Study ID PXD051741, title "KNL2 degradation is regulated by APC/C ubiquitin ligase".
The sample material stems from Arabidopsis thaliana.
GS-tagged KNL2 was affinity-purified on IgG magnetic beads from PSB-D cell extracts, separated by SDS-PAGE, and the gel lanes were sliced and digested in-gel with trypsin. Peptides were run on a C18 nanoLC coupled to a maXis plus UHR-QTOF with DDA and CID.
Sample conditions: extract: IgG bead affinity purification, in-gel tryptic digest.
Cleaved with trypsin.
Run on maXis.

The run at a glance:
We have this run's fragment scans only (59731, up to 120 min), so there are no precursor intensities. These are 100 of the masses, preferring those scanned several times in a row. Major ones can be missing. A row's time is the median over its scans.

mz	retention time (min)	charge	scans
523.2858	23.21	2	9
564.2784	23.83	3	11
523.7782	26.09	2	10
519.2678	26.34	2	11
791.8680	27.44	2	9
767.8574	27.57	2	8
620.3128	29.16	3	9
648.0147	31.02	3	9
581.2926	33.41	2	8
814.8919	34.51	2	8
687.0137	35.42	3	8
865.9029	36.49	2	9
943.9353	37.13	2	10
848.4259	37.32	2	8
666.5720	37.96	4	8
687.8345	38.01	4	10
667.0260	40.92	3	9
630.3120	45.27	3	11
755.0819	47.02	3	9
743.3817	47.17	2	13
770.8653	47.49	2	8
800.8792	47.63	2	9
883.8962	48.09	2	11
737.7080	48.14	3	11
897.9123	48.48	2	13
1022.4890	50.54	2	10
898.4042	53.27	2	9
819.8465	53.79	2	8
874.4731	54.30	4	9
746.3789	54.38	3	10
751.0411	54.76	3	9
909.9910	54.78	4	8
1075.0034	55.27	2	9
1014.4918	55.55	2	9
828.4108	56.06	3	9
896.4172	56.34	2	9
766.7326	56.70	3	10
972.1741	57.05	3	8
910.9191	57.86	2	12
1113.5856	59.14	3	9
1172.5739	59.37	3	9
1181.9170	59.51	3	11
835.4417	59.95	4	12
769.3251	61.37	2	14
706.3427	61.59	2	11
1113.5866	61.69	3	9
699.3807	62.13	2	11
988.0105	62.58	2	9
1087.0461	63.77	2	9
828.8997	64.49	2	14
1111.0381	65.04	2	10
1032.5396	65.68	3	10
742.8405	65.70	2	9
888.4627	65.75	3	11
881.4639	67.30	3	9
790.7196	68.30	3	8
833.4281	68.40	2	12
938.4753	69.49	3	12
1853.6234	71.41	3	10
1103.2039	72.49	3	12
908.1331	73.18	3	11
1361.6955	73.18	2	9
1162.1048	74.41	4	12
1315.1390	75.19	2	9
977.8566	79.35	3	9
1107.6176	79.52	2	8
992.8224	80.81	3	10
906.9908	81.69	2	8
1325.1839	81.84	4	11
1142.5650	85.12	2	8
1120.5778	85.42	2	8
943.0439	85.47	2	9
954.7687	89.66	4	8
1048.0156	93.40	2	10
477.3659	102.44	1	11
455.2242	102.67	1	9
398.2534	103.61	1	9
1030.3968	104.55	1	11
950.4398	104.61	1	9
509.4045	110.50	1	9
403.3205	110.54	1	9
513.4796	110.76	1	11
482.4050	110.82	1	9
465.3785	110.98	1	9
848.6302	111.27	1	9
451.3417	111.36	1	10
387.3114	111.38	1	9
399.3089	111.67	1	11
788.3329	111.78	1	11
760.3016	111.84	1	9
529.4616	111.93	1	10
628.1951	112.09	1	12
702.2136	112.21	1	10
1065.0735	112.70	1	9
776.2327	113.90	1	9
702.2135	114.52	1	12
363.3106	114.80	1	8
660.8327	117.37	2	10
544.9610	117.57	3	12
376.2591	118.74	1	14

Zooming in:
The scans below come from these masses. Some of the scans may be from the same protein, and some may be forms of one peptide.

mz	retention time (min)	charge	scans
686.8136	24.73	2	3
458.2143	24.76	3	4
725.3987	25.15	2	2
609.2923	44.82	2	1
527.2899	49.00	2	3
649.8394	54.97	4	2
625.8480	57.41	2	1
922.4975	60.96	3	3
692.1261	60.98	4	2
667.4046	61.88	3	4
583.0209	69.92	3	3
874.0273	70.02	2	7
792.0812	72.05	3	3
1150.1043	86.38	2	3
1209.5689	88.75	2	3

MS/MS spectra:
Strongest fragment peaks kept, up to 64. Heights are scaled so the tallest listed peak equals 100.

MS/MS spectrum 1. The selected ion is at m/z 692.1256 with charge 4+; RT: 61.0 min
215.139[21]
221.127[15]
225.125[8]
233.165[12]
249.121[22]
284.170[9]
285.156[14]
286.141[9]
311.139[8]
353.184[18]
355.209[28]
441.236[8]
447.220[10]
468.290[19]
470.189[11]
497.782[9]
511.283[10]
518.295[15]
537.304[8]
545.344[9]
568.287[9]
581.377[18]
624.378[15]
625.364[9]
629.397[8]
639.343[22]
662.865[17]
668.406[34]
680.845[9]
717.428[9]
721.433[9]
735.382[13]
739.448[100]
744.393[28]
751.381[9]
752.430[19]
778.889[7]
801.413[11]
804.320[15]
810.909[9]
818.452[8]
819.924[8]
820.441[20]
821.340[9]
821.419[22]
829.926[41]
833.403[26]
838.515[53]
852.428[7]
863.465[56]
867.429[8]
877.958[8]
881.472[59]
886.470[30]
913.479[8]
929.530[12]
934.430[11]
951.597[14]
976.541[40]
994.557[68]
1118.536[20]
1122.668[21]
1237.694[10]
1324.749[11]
Fragment matches: 284.170 = y2 +HK | 355.209 = y3 +A | 468.290 = y4 +L | 581.377 = y5 +L | 668.406 = y6 +S | 739.448 = y7 +A | 838.515 = y8 +V | 951.597 = y9 +L | 1122.668 = y11 +GN | 1237.694 = y12 +D | 662.865 = y13²⁺ +S | 744.393 = y14²⁺ +Y | 801.413 = y15²⁺ +N | 829.926 = y16²⁺ +G | 886.470 = y17²⁺ +I | 881.472 = b8 | 441.236 = b8²⁺ | 994.557 = b9 +I | 497.782 = b9²⁺ | 721.433 = y7-H2O | 735.382 = y14-H2O²⁺ | 821.419 = y16-NH3²⁺ | 877.958 = y17-NH3²⁺ | 225.125 = b2-H2O | 353.184 = b3-H2O | 863.465 = b8-H2O | 976.541 = b9-H2O | 215.139 = a2 | 285.156 = int IGN
Possible peptides:
  ELQGKPDLIIGNYSDGNLVASLLAHK | very high
From: Sucrose synthase (C24_LOCUS14519, A0A5S9XHE2)

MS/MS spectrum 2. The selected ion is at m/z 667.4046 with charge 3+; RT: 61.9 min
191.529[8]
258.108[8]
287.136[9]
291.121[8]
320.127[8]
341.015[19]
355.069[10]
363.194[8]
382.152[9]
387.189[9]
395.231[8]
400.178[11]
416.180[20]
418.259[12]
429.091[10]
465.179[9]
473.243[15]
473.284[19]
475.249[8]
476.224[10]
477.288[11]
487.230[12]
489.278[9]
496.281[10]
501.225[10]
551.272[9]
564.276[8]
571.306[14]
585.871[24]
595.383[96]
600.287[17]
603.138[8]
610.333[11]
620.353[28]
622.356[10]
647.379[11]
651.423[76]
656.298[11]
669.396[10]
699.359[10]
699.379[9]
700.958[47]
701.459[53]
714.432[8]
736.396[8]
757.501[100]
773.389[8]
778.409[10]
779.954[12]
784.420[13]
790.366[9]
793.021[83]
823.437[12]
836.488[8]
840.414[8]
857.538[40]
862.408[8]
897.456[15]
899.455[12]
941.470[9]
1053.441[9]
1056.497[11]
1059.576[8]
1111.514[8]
Fragment matches: 651.423 = y12²⁺ | 700.958 = y13²⁺ +V | 757.501 = y14²⁺ +I | 793.021 = y15²⁺ +A | 857.538 = y16²⁺ +E | 287.136 = b3 +SAQ | 416.180 = b4 +E | 600.287 = b6 +AI | 699.359 = b7 +V | 701.459 = y13²⁺ isotope
Possible peptides:
  SAQEAIVLPPLVALAVRPR | high
From: Sucrose synthase (C24_LOCUS14519, A0A5S9XHE2)

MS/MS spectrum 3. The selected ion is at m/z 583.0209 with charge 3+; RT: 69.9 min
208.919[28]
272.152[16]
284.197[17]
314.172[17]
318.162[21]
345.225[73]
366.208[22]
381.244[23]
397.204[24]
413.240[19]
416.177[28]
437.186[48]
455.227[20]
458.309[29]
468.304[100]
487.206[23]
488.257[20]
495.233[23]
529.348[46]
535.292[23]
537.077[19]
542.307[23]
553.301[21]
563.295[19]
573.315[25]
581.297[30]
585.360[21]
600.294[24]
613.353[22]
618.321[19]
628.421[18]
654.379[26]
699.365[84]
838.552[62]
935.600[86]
Against scan 2, the neutral mass is about 253.15 Da lighter. The peaks in common include scan 2's b4, b6 and b7.
Fragment matches: 345.225 = y3 +AVR | 458.309 = y4 +L | 529.348 = y5 +A | 628.421 = y6 +V | 838.552 = y8 +PL | 935.600 = y9 +P | 468.304 = y9²⁺ | 416.177 = b4 | 487.206 = b5 +A | 600.294 = b6 +I | 699.365 = b7 +V | 284.197 = int AIV | 314.172 = int EAI | 413.240 = int EAIV
Possible peptides:
  SAQEAIVLPPLVALAVR | very high
From: Sucrose synthase (C24_LOCUS14519, A0A5S9XHE2)

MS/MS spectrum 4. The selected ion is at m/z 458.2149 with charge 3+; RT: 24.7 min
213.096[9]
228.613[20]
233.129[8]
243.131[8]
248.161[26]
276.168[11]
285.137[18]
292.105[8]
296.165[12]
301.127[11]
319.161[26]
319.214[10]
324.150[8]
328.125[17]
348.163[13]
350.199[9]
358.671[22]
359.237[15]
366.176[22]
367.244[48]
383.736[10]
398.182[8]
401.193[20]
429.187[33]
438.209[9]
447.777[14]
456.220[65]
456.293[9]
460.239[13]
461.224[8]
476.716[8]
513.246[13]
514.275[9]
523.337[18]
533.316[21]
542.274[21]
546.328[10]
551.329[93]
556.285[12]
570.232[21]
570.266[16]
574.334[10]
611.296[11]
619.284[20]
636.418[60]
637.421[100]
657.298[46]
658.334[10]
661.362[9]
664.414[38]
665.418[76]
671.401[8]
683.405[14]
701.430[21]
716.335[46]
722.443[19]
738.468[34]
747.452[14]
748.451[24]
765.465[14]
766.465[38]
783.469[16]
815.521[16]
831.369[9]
Fragment matches: 319.161 = y3 +GDK | 456.220 = y4 +H | 228.613 = y4²⁺ | 619.284 = y5 +Y | 716.335 = y6 +P | 358.671 = y6²⁺ | 831.369 = y7 +D | 429.187 = b4 | 542.274 = b5 +I | 657.298 = b6 +D | 438.209 = y4-H2O | 401.193 = a4 | 514.275 = a5 | 366.176 = int HID | 398.182 = int PYH | 513.246 = int FHID | 570.232 = int PYHGD
Possible peptides:
  SGFHIDPYHGDK | very high
From: Sucrose synthase (C24_LOCUS14519, A0A5S9XHE2)

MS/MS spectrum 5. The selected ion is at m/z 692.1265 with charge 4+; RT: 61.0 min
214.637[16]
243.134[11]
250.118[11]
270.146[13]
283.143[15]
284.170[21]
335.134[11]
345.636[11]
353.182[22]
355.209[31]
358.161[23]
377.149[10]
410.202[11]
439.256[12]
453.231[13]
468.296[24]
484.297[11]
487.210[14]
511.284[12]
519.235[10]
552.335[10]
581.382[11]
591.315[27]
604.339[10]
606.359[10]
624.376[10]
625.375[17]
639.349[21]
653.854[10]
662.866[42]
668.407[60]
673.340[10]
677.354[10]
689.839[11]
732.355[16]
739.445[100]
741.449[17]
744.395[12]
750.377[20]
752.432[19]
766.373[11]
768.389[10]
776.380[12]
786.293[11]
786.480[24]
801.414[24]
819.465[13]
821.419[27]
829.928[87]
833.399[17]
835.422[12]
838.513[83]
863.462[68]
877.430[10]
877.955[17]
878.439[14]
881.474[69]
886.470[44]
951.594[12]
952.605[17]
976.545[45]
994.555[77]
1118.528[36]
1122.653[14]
The same precursor as scan 1 and at about the same time. The peaks in common include that scan's y8, y9, y11, y13²⁺, y14²⁺, y15²⁺, y16²⁺ and y17²⁺.
Fragment matches: 284.170 = y2 +HK | 355.209 = y3 +A | 468.296 = y4 +L | 581.382 = y5 +L | 668.407 = y6 +S | 739.445 = y7 +A | 838.513 = y8 +V | 951.594 = y9 +L | 1122.653 = y11 +GN | 662.866 = y13²⁺ +SD | 744.395 = y14²⁺ +Y | 801.414 = y15²⁺ +N | 829.928 = y16²⁺ +G | 886.470 = y17²⁺ +I | 591.315 = y17³⁺ | 243.134 = b2 +EL | 768.389 = b7 | 881.474 = b8 +L | 994.555 = b9 +I | 653.854 = y13-H2O²⁺ | 821.419 = y16-NH3²⁺ | 877.955 = y17-NH3²⁺ | 353.182 = b3-H2O | 410.202 = b4-H2O | 270.146 = b5-NH3²⁺ | 750.377 = b7-H2O | 863.462 = b8-H2O | 976.545 = b9-H2O | 335.134 = int GNY | 439.256 = int PDLI | 552.335 = int PDLII
Possible peptides:
  ELQGKPDLIIGNYSDGNLVASLLAHK | very high
From: Sucrose synthase (C24_LOCUS14519, A0A5S9XHE2)

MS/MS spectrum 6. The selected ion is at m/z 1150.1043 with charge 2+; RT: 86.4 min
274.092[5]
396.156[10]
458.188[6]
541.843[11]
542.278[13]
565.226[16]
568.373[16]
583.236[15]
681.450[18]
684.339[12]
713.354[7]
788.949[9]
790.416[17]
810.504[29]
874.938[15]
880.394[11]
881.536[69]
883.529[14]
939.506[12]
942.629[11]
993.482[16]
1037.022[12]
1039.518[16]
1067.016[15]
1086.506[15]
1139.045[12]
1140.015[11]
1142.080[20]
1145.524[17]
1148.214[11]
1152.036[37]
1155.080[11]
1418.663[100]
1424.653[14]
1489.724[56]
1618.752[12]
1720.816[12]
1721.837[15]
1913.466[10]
Fragment matches: 1418.663 = y12 | 1489.724 = y13 +A | 1618.752 = y14 +E | 1037.022 = y18²⁺ | 568.373 = b5 | 681.450 = b6 +L | 810.504 = b7 +E | 881.536 = b8 +A
Possible peptides:
  LLLDLLEAPDPC(cam)TLENFLGR | high
From: Sucrose synthase (C24_LOCUS14519, A0A5S9XHE2)

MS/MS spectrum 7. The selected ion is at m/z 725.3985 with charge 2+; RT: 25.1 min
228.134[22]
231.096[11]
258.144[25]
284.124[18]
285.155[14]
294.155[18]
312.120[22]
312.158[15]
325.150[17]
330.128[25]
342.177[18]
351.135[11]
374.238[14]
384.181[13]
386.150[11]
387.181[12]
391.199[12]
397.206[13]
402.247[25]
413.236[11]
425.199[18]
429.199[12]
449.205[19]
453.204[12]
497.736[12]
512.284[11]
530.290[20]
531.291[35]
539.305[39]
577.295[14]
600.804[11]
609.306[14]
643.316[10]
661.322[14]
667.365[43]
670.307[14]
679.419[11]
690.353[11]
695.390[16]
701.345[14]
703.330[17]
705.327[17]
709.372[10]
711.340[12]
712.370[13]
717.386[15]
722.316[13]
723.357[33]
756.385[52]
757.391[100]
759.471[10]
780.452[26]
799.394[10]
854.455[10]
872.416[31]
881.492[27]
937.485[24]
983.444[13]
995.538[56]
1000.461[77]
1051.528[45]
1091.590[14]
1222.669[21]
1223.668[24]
Fragment matches: 402.247 = y3 +NLR | 539.305 = y4 +H | 667.365 = y5 +Q | 780.452 = y6 +L | 881.492 = y7 +T | 995.538 = y8 +N | 1222.669 = y10 +NL | 228.134 = b2 +VQ | 342.177 = b3 +N | 1091.590 = y9-NH3 | 325.150 = b3-NH3 | 1223.668 = y10 isotope
Possible peptides:
  VQNLNTLQHNLR | very high
From: Sucrose synthase (C24_LOCUS14519, A0A5S9XHE2)

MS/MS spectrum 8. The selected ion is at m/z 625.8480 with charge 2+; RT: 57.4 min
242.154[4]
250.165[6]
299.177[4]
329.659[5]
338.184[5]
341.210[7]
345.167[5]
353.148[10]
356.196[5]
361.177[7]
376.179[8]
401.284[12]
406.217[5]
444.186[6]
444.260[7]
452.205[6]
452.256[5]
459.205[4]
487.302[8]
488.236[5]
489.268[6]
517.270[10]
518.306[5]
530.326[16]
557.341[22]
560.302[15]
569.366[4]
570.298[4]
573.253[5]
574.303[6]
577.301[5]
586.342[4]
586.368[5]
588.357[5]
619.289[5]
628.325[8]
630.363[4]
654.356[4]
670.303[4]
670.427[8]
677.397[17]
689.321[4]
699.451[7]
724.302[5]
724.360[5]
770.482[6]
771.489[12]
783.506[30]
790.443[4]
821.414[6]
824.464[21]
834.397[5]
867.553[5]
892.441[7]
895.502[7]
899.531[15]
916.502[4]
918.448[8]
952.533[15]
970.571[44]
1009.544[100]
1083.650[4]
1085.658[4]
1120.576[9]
Fragment matches: 401.284 = y3 +ILR | 530.326 = y4 +E | 677.397 = y5 +F | 824.464 = y6 +F | 895.502 = y7 +A | 952.533 = y8 +G | 1009.544 = y9 +G | 242.154 = b2 +LQ | 299.177 = b3 +G | 356.196 = b4 +G | 574.303 = b6 +AF | 1120.576 = y10-NH3 | 560.302 = y10-H2O²⁺ | 338.184 = b4-H2O
Possible peptides:
  LQGGAFFEILR | very high
From: Sucrose synthase (C24_LOCUS14519, A0A5S9XHE2)

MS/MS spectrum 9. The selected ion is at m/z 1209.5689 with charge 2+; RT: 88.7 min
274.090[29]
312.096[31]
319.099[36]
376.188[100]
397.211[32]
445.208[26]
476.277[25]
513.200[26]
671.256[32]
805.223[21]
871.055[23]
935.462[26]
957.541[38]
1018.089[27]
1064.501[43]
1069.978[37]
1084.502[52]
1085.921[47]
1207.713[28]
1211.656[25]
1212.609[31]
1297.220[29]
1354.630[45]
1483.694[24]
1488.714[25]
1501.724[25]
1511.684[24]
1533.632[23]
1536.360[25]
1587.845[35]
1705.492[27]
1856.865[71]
Fragment matches: 476.277 = y4 | 1354.630 = y12 | 1483.694 = y13 +E | 1856.865 = y16 +PYL | 376.188 = b3 +FEV | 935.462 = b7 | 1064.501 = b8 +E
Possible peptides:
  FEVWPYLETFTEDVADEISK | high
From: Sucrose synthase (C24_LOCUS14519, A0A5S9XHE2)

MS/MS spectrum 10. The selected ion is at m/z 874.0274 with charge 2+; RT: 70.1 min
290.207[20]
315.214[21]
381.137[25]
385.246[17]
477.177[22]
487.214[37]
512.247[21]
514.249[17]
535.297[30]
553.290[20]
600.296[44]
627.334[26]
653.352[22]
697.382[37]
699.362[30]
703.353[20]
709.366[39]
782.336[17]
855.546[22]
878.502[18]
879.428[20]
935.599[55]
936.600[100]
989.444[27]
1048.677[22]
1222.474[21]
The same neutral mass as scan 3, at another charge and at about the same time. Shared peaks include that scan's b5, b6, b7 and y9.
Fragment matches: 935.599 = y9 | 1048.677 = y10 +L | 487.214 = b5 | 600.296 = b6 +I | 699.362 = b7 +V
Possible peptides:
  SAQEAIVLPPLVALAVR | high
From: Sucrose synthase (C24_LOCUS14519, A0A5S9XHE2)

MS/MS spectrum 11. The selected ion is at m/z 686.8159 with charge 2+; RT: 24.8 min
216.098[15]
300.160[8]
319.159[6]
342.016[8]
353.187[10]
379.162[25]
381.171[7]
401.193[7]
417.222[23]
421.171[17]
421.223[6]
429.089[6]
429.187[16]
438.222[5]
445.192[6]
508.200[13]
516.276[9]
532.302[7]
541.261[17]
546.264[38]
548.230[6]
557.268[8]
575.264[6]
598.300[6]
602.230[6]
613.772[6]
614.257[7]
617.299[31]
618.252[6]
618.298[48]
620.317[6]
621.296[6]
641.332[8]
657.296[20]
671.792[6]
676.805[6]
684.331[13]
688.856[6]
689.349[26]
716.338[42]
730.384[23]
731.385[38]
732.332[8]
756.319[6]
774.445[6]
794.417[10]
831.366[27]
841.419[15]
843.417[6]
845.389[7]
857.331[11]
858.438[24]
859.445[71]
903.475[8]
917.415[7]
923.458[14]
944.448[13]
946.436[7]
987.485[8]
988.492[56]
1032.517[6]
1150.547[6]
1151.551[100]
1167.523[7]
The same neutral mass as scan 4, in a different charge state and at about the same time. The peaks in common include that scan's b4, b6, y3, y6 and y7.
Fragment matches: 319.159 = y3 +GDK | 716.338 = y6 +PYH | 831.366 = y7 +D | 944.448 = y8 +I | 541.261 = y9²⁺ +H | 429.187 = b4 | 657.296 = b6 +ID | 917.415 = b8 +PY | 613.772 = b11²⁺ +HGD | 401.193 = a4
Possible peptides:
  SGFHIDPYHGDK | very high
From: Sucrose synthase (C24_LOCUS14519, A0A5S9XHE2)

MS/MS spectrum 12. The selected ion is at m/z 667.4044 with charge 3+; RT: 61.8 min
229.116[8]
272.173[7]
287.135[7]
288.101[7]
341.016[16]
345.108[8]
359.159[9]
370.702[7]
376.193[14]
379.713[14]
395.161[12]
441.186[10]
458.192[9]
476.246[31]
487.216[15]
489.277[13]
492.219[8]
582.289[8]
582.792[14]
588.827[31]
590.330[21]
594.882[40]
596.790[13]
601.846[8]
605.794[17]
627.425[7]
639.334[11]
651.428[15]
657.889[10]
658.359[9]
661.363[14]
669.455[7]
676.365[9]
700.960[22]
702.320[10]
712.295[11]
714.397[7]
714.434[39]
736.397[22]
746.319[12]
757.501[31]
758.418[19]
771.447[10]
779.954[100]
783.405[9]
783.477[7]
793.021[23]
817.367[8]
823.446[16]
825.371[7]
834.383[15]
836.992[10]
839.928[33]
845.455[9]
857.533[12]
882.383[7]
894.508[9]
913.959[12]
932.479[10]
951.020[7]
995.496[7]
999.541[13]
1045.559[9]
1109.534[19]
Same precursor as scan 2 and at about the same time. Recurring here: scan 2's b3, y12²⁺, y13²⁺, y14²⁺, y15²⁺ and y16²⁺.
Fragment matches: 272.173 = y2 +PR | 594.882 = y11²⁺ | 651.428 = y12²⁺ +L | 700.960 = y13²⁺ +V | 757.501 = y14²⁺ +I | 793.021 = y15²⁺ +A | 857.533 = y16²⁺ +E | 287.135 = b3 +SAQ | 487.216 = b5 +EA | 582.289 = b6-H2O
Possible peptides:
  SAQEAIVLPPLVALAVRPR | high
From: Sucrose synthase (C24_LOCUS14519, A0A5S9XHE2)

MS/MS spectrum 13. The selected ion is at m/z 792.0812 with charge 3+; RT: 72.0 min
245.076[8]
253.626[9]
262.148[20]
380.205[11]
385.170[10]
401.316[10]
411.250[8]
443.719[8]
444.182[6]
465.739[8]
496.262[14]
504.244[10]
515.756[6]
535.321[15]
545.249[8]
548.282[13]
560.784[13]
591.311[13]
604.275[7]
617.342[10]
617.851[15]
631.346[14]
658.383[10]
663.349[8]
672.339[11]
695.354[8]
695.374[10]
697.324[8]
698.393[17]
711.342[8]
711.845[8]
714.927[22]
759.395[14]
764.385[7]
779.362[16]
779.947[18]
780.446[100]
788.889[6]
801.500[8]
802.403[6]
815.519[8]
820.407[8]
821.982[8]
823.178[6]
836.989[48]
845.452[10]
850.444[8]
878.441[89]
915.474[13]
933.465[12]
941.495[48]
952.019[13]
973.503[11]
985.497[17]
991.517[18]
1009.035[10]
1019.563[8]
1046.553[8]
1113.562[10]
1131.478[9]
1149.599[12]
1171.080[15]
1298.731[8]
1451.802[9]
Fragment matches: 535.321 = y4 | 698.393 = y5 +Y | 985.497 = y8 +ASE | 1113.562 = y9 +Q | 1019.563 = b9 | 631.346 = b11²⁺ +EL | 695.374 = b12²⁺ +Q | 548.282 = y9-H2O²⁺
Possible peptides:
  VNLHDLVVEELQASEYLQFK | high
From: Sucrose synthase (C24_LOCUS14519, A0A5S9XHE2)

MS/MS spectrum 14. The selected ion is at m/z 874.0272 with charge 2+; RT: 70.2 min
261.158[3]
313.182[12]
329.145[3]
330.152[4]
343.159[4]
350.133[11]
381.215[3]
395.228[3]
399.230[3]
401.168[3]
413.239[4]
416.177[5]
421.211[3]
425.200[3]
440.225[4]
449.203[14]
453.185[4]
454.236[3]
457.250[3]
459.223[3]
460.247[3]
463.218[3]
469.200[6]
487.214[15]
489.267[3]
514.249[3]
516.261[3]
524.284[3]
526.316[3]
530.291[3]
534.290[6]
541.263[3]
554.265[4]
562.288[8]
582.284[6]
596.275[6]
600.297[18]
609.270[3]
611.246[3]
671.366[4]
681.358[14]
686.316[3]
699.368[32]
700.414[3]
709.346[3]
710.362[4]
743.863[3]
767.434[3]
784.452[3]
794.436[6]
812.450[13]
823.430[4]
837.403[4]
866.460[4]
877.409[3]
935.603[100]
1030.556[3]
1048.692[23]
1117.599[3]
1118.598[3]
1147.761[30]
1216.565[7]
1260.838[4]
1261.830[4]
The same precursor as scan 10 and at about the same time. The peaks in common include that scan's b5, b6, b7, y9 and y10.
Fragment matches: 935.603 = y9 | 1048.692 = y10 +L | 1147.761 = y11 +V | 1260.838 = y12 +I | 416.177 = b4 | 487.214 = b5 +A | 600.297 = b6 +I | 699.368 = b7 +V | 812.450 = b8 +L | 469.200 = b5-H2O | 582.284 = b6-H2O | 681.358 = b7-H2O | 794.436 = b8-H2O | 459.223 = a5 | 784.452 = a8 | 329.145 = int AQE | 413.239 = int EAIV | 1261.830 = y12 isotope
Possible peptides:
  SAQEAIVLPPLVALAVR | high
From: Sucrose synthase (C24_LOCUS14519, A0A5S9XHE2)

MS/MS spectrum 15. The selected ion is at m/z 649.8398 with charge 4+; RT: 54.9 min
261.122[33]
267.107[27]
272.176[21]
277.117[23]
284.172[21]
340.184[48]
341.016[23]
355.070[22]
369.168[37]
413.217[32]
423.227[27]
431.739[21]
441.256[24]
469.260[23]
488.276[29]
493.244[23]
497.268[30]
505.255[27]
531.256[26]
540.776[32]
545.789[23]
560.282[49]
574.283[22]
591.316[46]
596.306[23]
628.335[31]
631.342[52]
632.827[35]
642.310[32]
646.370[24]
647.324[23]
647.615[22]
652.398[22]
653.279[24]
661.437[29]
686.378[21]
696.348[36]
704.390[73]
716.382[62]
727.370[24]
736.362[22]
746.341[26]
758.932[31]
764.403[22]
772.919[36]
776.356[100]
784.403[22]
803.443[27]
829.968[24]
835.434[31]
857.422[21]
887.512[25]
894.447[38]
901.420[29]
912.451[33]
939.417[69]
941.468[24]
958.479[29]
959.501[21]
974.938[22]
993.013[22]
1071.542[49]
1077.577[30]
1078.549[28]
Fragment matches: 284.172 = y2 +HK | 413.217 = y3 +E | 560.282 = y4 +F | 776.356 = y6 +SE | 939.417 = y7 +Y | 696.348 = y11²⁺ | 591.316 = b5 | 704.390 = b6 +L | 835.434 = b7 +M | 1077.577 = b9 +EL | 716.382 = b12²⁺ +KPE | 772.919 = b13²⁺ +I | 574.283 = b5-NH3 | 686.378 = b6-H2O | 764.403 = b13-NH3²⁺ | 340.184 = int PEI
Possible peptides:
  KAVEYLMELKPEILYSEFEHK | very high
From: Sucrose synthase (C24_LOCUS14519, A0A5S9XHE2)

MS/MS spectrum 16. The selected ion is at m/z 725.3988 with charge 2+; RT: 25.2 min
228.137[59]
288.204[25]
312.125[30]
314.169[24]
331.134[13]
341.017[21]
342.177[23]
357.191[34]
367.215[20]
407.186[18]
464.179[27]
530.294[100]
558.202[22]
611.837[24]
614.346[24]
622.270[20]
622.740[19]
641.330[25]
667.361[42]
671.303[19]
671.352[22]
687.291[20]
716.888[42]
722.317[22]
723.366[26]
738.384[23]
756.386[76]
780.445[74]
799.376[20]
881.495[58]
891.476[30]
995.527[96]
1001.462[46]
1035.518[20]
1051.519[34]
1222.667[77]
Same precursor as scan 7 and at about the same time. Shared peaks include that scan's b2, b3, y5, y6, y7, y8 and y10.
Fragment matches: 288.204 = y2 +LR | 667.361 = y5 +QHN | 780.445 = y6 +L | 881.495 = y7 +T | 995.527 = y8 +N | 1222.667 = y10 +NL | 611.837 = y10²⁺ | 228.137 = b2 +VQ | 342.177 = b3 +N | 716.888 = precursor-NH3²⁺
Possible peptides:
  VQNLNTLQHNLR | very high
From: Sucrose synthase (C24_LOCUS14519, A0A5S9XHE2)

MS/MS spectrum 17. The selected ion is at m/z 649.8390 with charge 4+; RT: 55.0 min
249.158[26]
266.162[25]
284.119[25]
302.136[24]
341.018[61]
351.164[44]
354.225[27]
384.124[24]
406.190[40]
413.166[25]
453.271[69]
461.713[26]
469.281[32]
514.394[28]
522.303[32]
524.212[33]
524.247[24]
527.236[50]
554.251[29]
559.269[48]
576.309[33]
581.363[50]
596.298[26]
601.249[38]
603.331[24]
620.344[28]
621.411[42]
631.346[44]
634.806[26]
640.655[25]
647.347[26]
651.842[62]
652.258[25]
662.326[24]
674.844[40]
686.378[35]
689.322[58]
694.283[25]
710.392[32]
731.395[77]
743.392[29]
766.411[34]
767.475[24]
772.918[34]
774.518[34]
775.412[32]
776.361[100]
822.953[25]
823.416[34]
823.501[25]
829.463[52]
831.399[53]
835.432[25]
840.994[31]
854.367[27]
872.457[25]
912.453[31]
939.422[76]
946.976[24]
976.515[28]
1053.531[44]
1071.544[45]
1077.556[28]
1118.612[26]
The same precursor as scan 15 and at about the same time. Shared peaks include scan 15's b7, b9, b13²⁺, y6 and y7.
Fragment matches: 689.322 = y5 | 776.361 = y6 +S | 939.422 = y7 +Y | 946.976 = y15²⁺ | 823.416 = y20³⁺ | 835.432 = b7 | 1077.556 = b9 +EL | 603.331 = b10²⁺ +K | 772.918 = b13²⁺ +PEI | 829.463 = b14²⁺ +L | 266.162 = y2-H2O | 872.457 = y14-H2O²⁺ | 686.378 = b6-H2O | 453.271 = int PEIL
Possible peptides:
  KAVEYLMELKPEILYSEFEHK | high
From: Sucrose synthase (C24_LOCUS14519, A0A5S9XHE2)

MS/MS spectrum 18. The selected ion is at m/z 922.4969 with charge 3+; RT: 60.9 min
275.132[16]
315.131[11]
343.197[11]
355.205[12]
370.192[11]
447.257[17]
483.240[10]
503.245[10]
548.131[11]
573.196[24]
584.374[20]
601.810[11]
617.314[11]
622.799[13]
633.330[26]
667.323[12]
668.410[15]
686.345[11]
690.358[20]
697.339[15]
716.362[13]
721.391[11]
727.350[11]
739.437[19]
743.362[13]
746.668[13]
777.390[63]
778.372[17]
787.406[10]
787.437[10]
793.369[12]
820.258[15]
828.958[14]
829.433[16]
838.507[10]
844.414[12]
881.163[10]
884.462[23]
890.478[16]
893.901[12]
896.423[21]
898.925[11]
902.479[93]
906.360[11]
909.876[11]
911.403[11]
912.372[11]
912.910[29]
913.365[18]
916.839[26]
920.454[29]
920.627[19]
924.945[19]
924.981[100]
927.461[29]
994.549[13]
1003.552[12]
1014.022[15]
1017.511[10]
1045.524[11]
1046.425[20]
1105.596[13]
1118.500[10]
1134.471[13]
Same neutral mass as scan 1, at another charge and at about the same time. Recurring here: scan 1's b9, y3, y6, y7 and y8.
Fragment matches: 355.205 = y3 +AHK | 668.410 = y6 +SLL | 739.437 = y7 +A | 838.507 = y8 +V | 1105.596 = y21²⁺ | 994.549 = b9 | 721.391 = b13²⁺ | 1014.022 = b19²⁺ | 898.925 = b17-H2O²⁺ | 343.197 = a3 | 916.839 = precursor-NH3³⁺
Possible peptides:
  ELQGKPDLIIGNYSDGNLVASLLAHK | high
From: Sucrose synthase (C24_LOCUS14519, A0A5S9XHE2)

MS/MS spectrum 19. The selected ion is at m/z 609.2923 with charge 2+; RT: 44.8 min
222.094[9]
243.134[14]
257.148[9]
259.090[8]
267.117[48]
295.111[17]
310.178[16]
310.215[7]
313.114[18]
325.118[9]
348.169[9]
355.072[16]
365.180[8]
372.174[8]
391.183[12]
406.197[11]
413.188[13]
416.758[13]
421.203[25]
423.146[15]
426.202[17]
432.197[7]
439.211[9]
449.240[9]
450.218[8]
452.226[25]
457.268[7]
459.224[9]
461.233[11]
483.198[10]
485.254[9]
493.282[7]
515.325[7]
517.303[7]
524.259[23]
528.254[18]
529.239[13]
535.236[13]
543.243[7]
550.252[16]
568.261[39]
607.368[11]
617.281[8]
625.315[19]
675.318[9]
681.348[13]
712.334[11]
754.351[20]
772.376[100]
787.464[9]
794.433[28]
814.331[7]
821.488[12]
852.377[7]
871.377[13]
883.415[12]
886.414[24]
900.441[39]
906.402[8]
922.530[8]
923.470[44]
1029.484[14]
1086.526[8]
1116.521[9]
Fragment matches: 310.178 = y2 +YK | 439.211 = y3 +E | 568.261 = y4 +E | 681.348 = y5 +I | 794.433 = y6 +L | 923.470 = y7 +E | 1086.526 = y8 +Y | 295.111 = b2 +MY | 421.203 = y3-H2O | 550.252 = y4-H2O | 267.117 = a2 | 372.174 = int IEE | 406.197 = int YEL | 535.236 = int IEEY
Possible peptides:
  MYELIEEYK | very high
From: Sucrose synthase (C24_LOCUS14519, A0A5S9XHE2)

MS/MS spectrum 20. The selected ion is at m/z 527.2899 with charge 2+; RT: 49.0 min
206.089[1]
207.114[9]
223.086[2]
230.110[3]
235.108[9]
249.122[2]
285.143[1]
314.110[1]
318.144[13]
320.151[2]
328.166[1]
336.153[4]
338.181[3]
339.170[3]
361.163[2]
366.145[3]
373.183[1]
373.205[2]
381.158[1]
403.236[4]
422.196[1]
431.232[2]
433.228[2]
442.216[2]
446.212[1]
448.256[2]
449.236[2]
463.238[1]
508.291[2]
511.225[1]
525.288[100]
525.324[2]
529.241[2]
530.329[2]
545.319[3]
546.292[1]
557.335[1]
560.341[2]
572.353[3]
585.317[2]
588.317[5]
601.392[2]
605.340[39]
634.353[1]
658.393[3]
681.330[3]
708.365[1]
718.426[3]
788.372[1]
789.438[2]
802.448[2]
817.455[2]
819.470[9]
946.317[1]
Fragment matches: 338.181 = y2 +YR | 508.291 = y4 +GL | 605.340 = y5 +P | 718.426 = y6 +L | 819.470 = y7 +T | 235.108 = b2 +SF | 336.153 = b3 +T | 449.236 = b4 +L | 546.292 = b5 +P | 588.317 = y5-NH3 | 802.448 = y7-NH3 | 318.144 = b3-H2O | 431.232 = b4-H2O | 207.114 = a2
Possible peptides:
  SFTLPGLYR | very high
From: Sucrose synthase (C24_LOCUS14519, A0A5S9XHE2)

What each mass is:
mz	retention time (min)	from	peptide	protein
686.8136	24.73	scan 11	SGFHIDPYHGDK	Sucrose synthase (A0A5S9XHE2)
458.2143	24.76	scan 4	SGFHIDPYHGDK	Sucrose synthase (A0A5S9XHE2)
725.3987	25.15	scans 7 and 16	VQNLNTLQHNLR	Sucrose synthase (A0A5S9XHE2)
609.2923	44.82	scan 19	MYELIEEYK	Sucrose synthase (A0A5S9XHE2)
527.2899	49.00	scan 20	SFTLPGLYR	Sucrose synthase (A0A5S9XHE2)
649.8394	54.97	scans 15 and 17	KAVEYLMELKPEILYSEFEHK	Sucrose synthase (A0A5S9XHE2)
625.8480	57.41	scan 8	LQGGAFFEILR	Sucrose synthase (A0A5S9XHE2)
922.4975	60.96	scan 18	ELQGKPDLIIGNYSDGNLVASLLAHK	Sucrose synthase (A0A5S9XHE2)
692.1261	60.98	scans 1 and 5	ELQGKPDLIIGNYSDGNLVASLLAHK	Sucrose synthase (A0A5S9XHE2)
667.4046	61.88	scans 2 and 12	SAQEAIVLPPLVALAVRPR	Sucrose synthase (A0A5S9XHE2)
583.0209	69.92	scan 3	SAQEAIVLPPLVALAVR	Sucrose synthase (A0A5S9XHE2)
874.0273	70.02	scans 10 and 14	SAQEAIVLPPLVALAVR	Sucrose synthase (A0A5S9XHE2)
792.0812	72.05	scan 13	VNLHDLVVEELQASEYLQFK	Sucrose synthase (A0A5S9XHE2)
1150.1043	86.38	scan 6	LLLDLLEAPDPC(cam)TLENFLGR	Sucrose synthase (A0A5S9XHE2)
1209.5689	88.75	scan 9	FEVWPYLETFTEDVADEISK	Sucrose synthase (A0A5S9XHE2)

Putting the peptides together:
- Scans 1, 2, 3, 4, 5, 6, 7, 8, 9, 10, 11, 12, 13, 14, 15, 16, 17, 18, 19 and 20: 12 peptides of Sucrose synthase (C24_LOCUS14519, A0A5S9XHE2). These scans cover residues 64-93, 102-121, 200-232, 255-274, 383-428, 501-509, 629-637 and 708-719 of its 808 residues.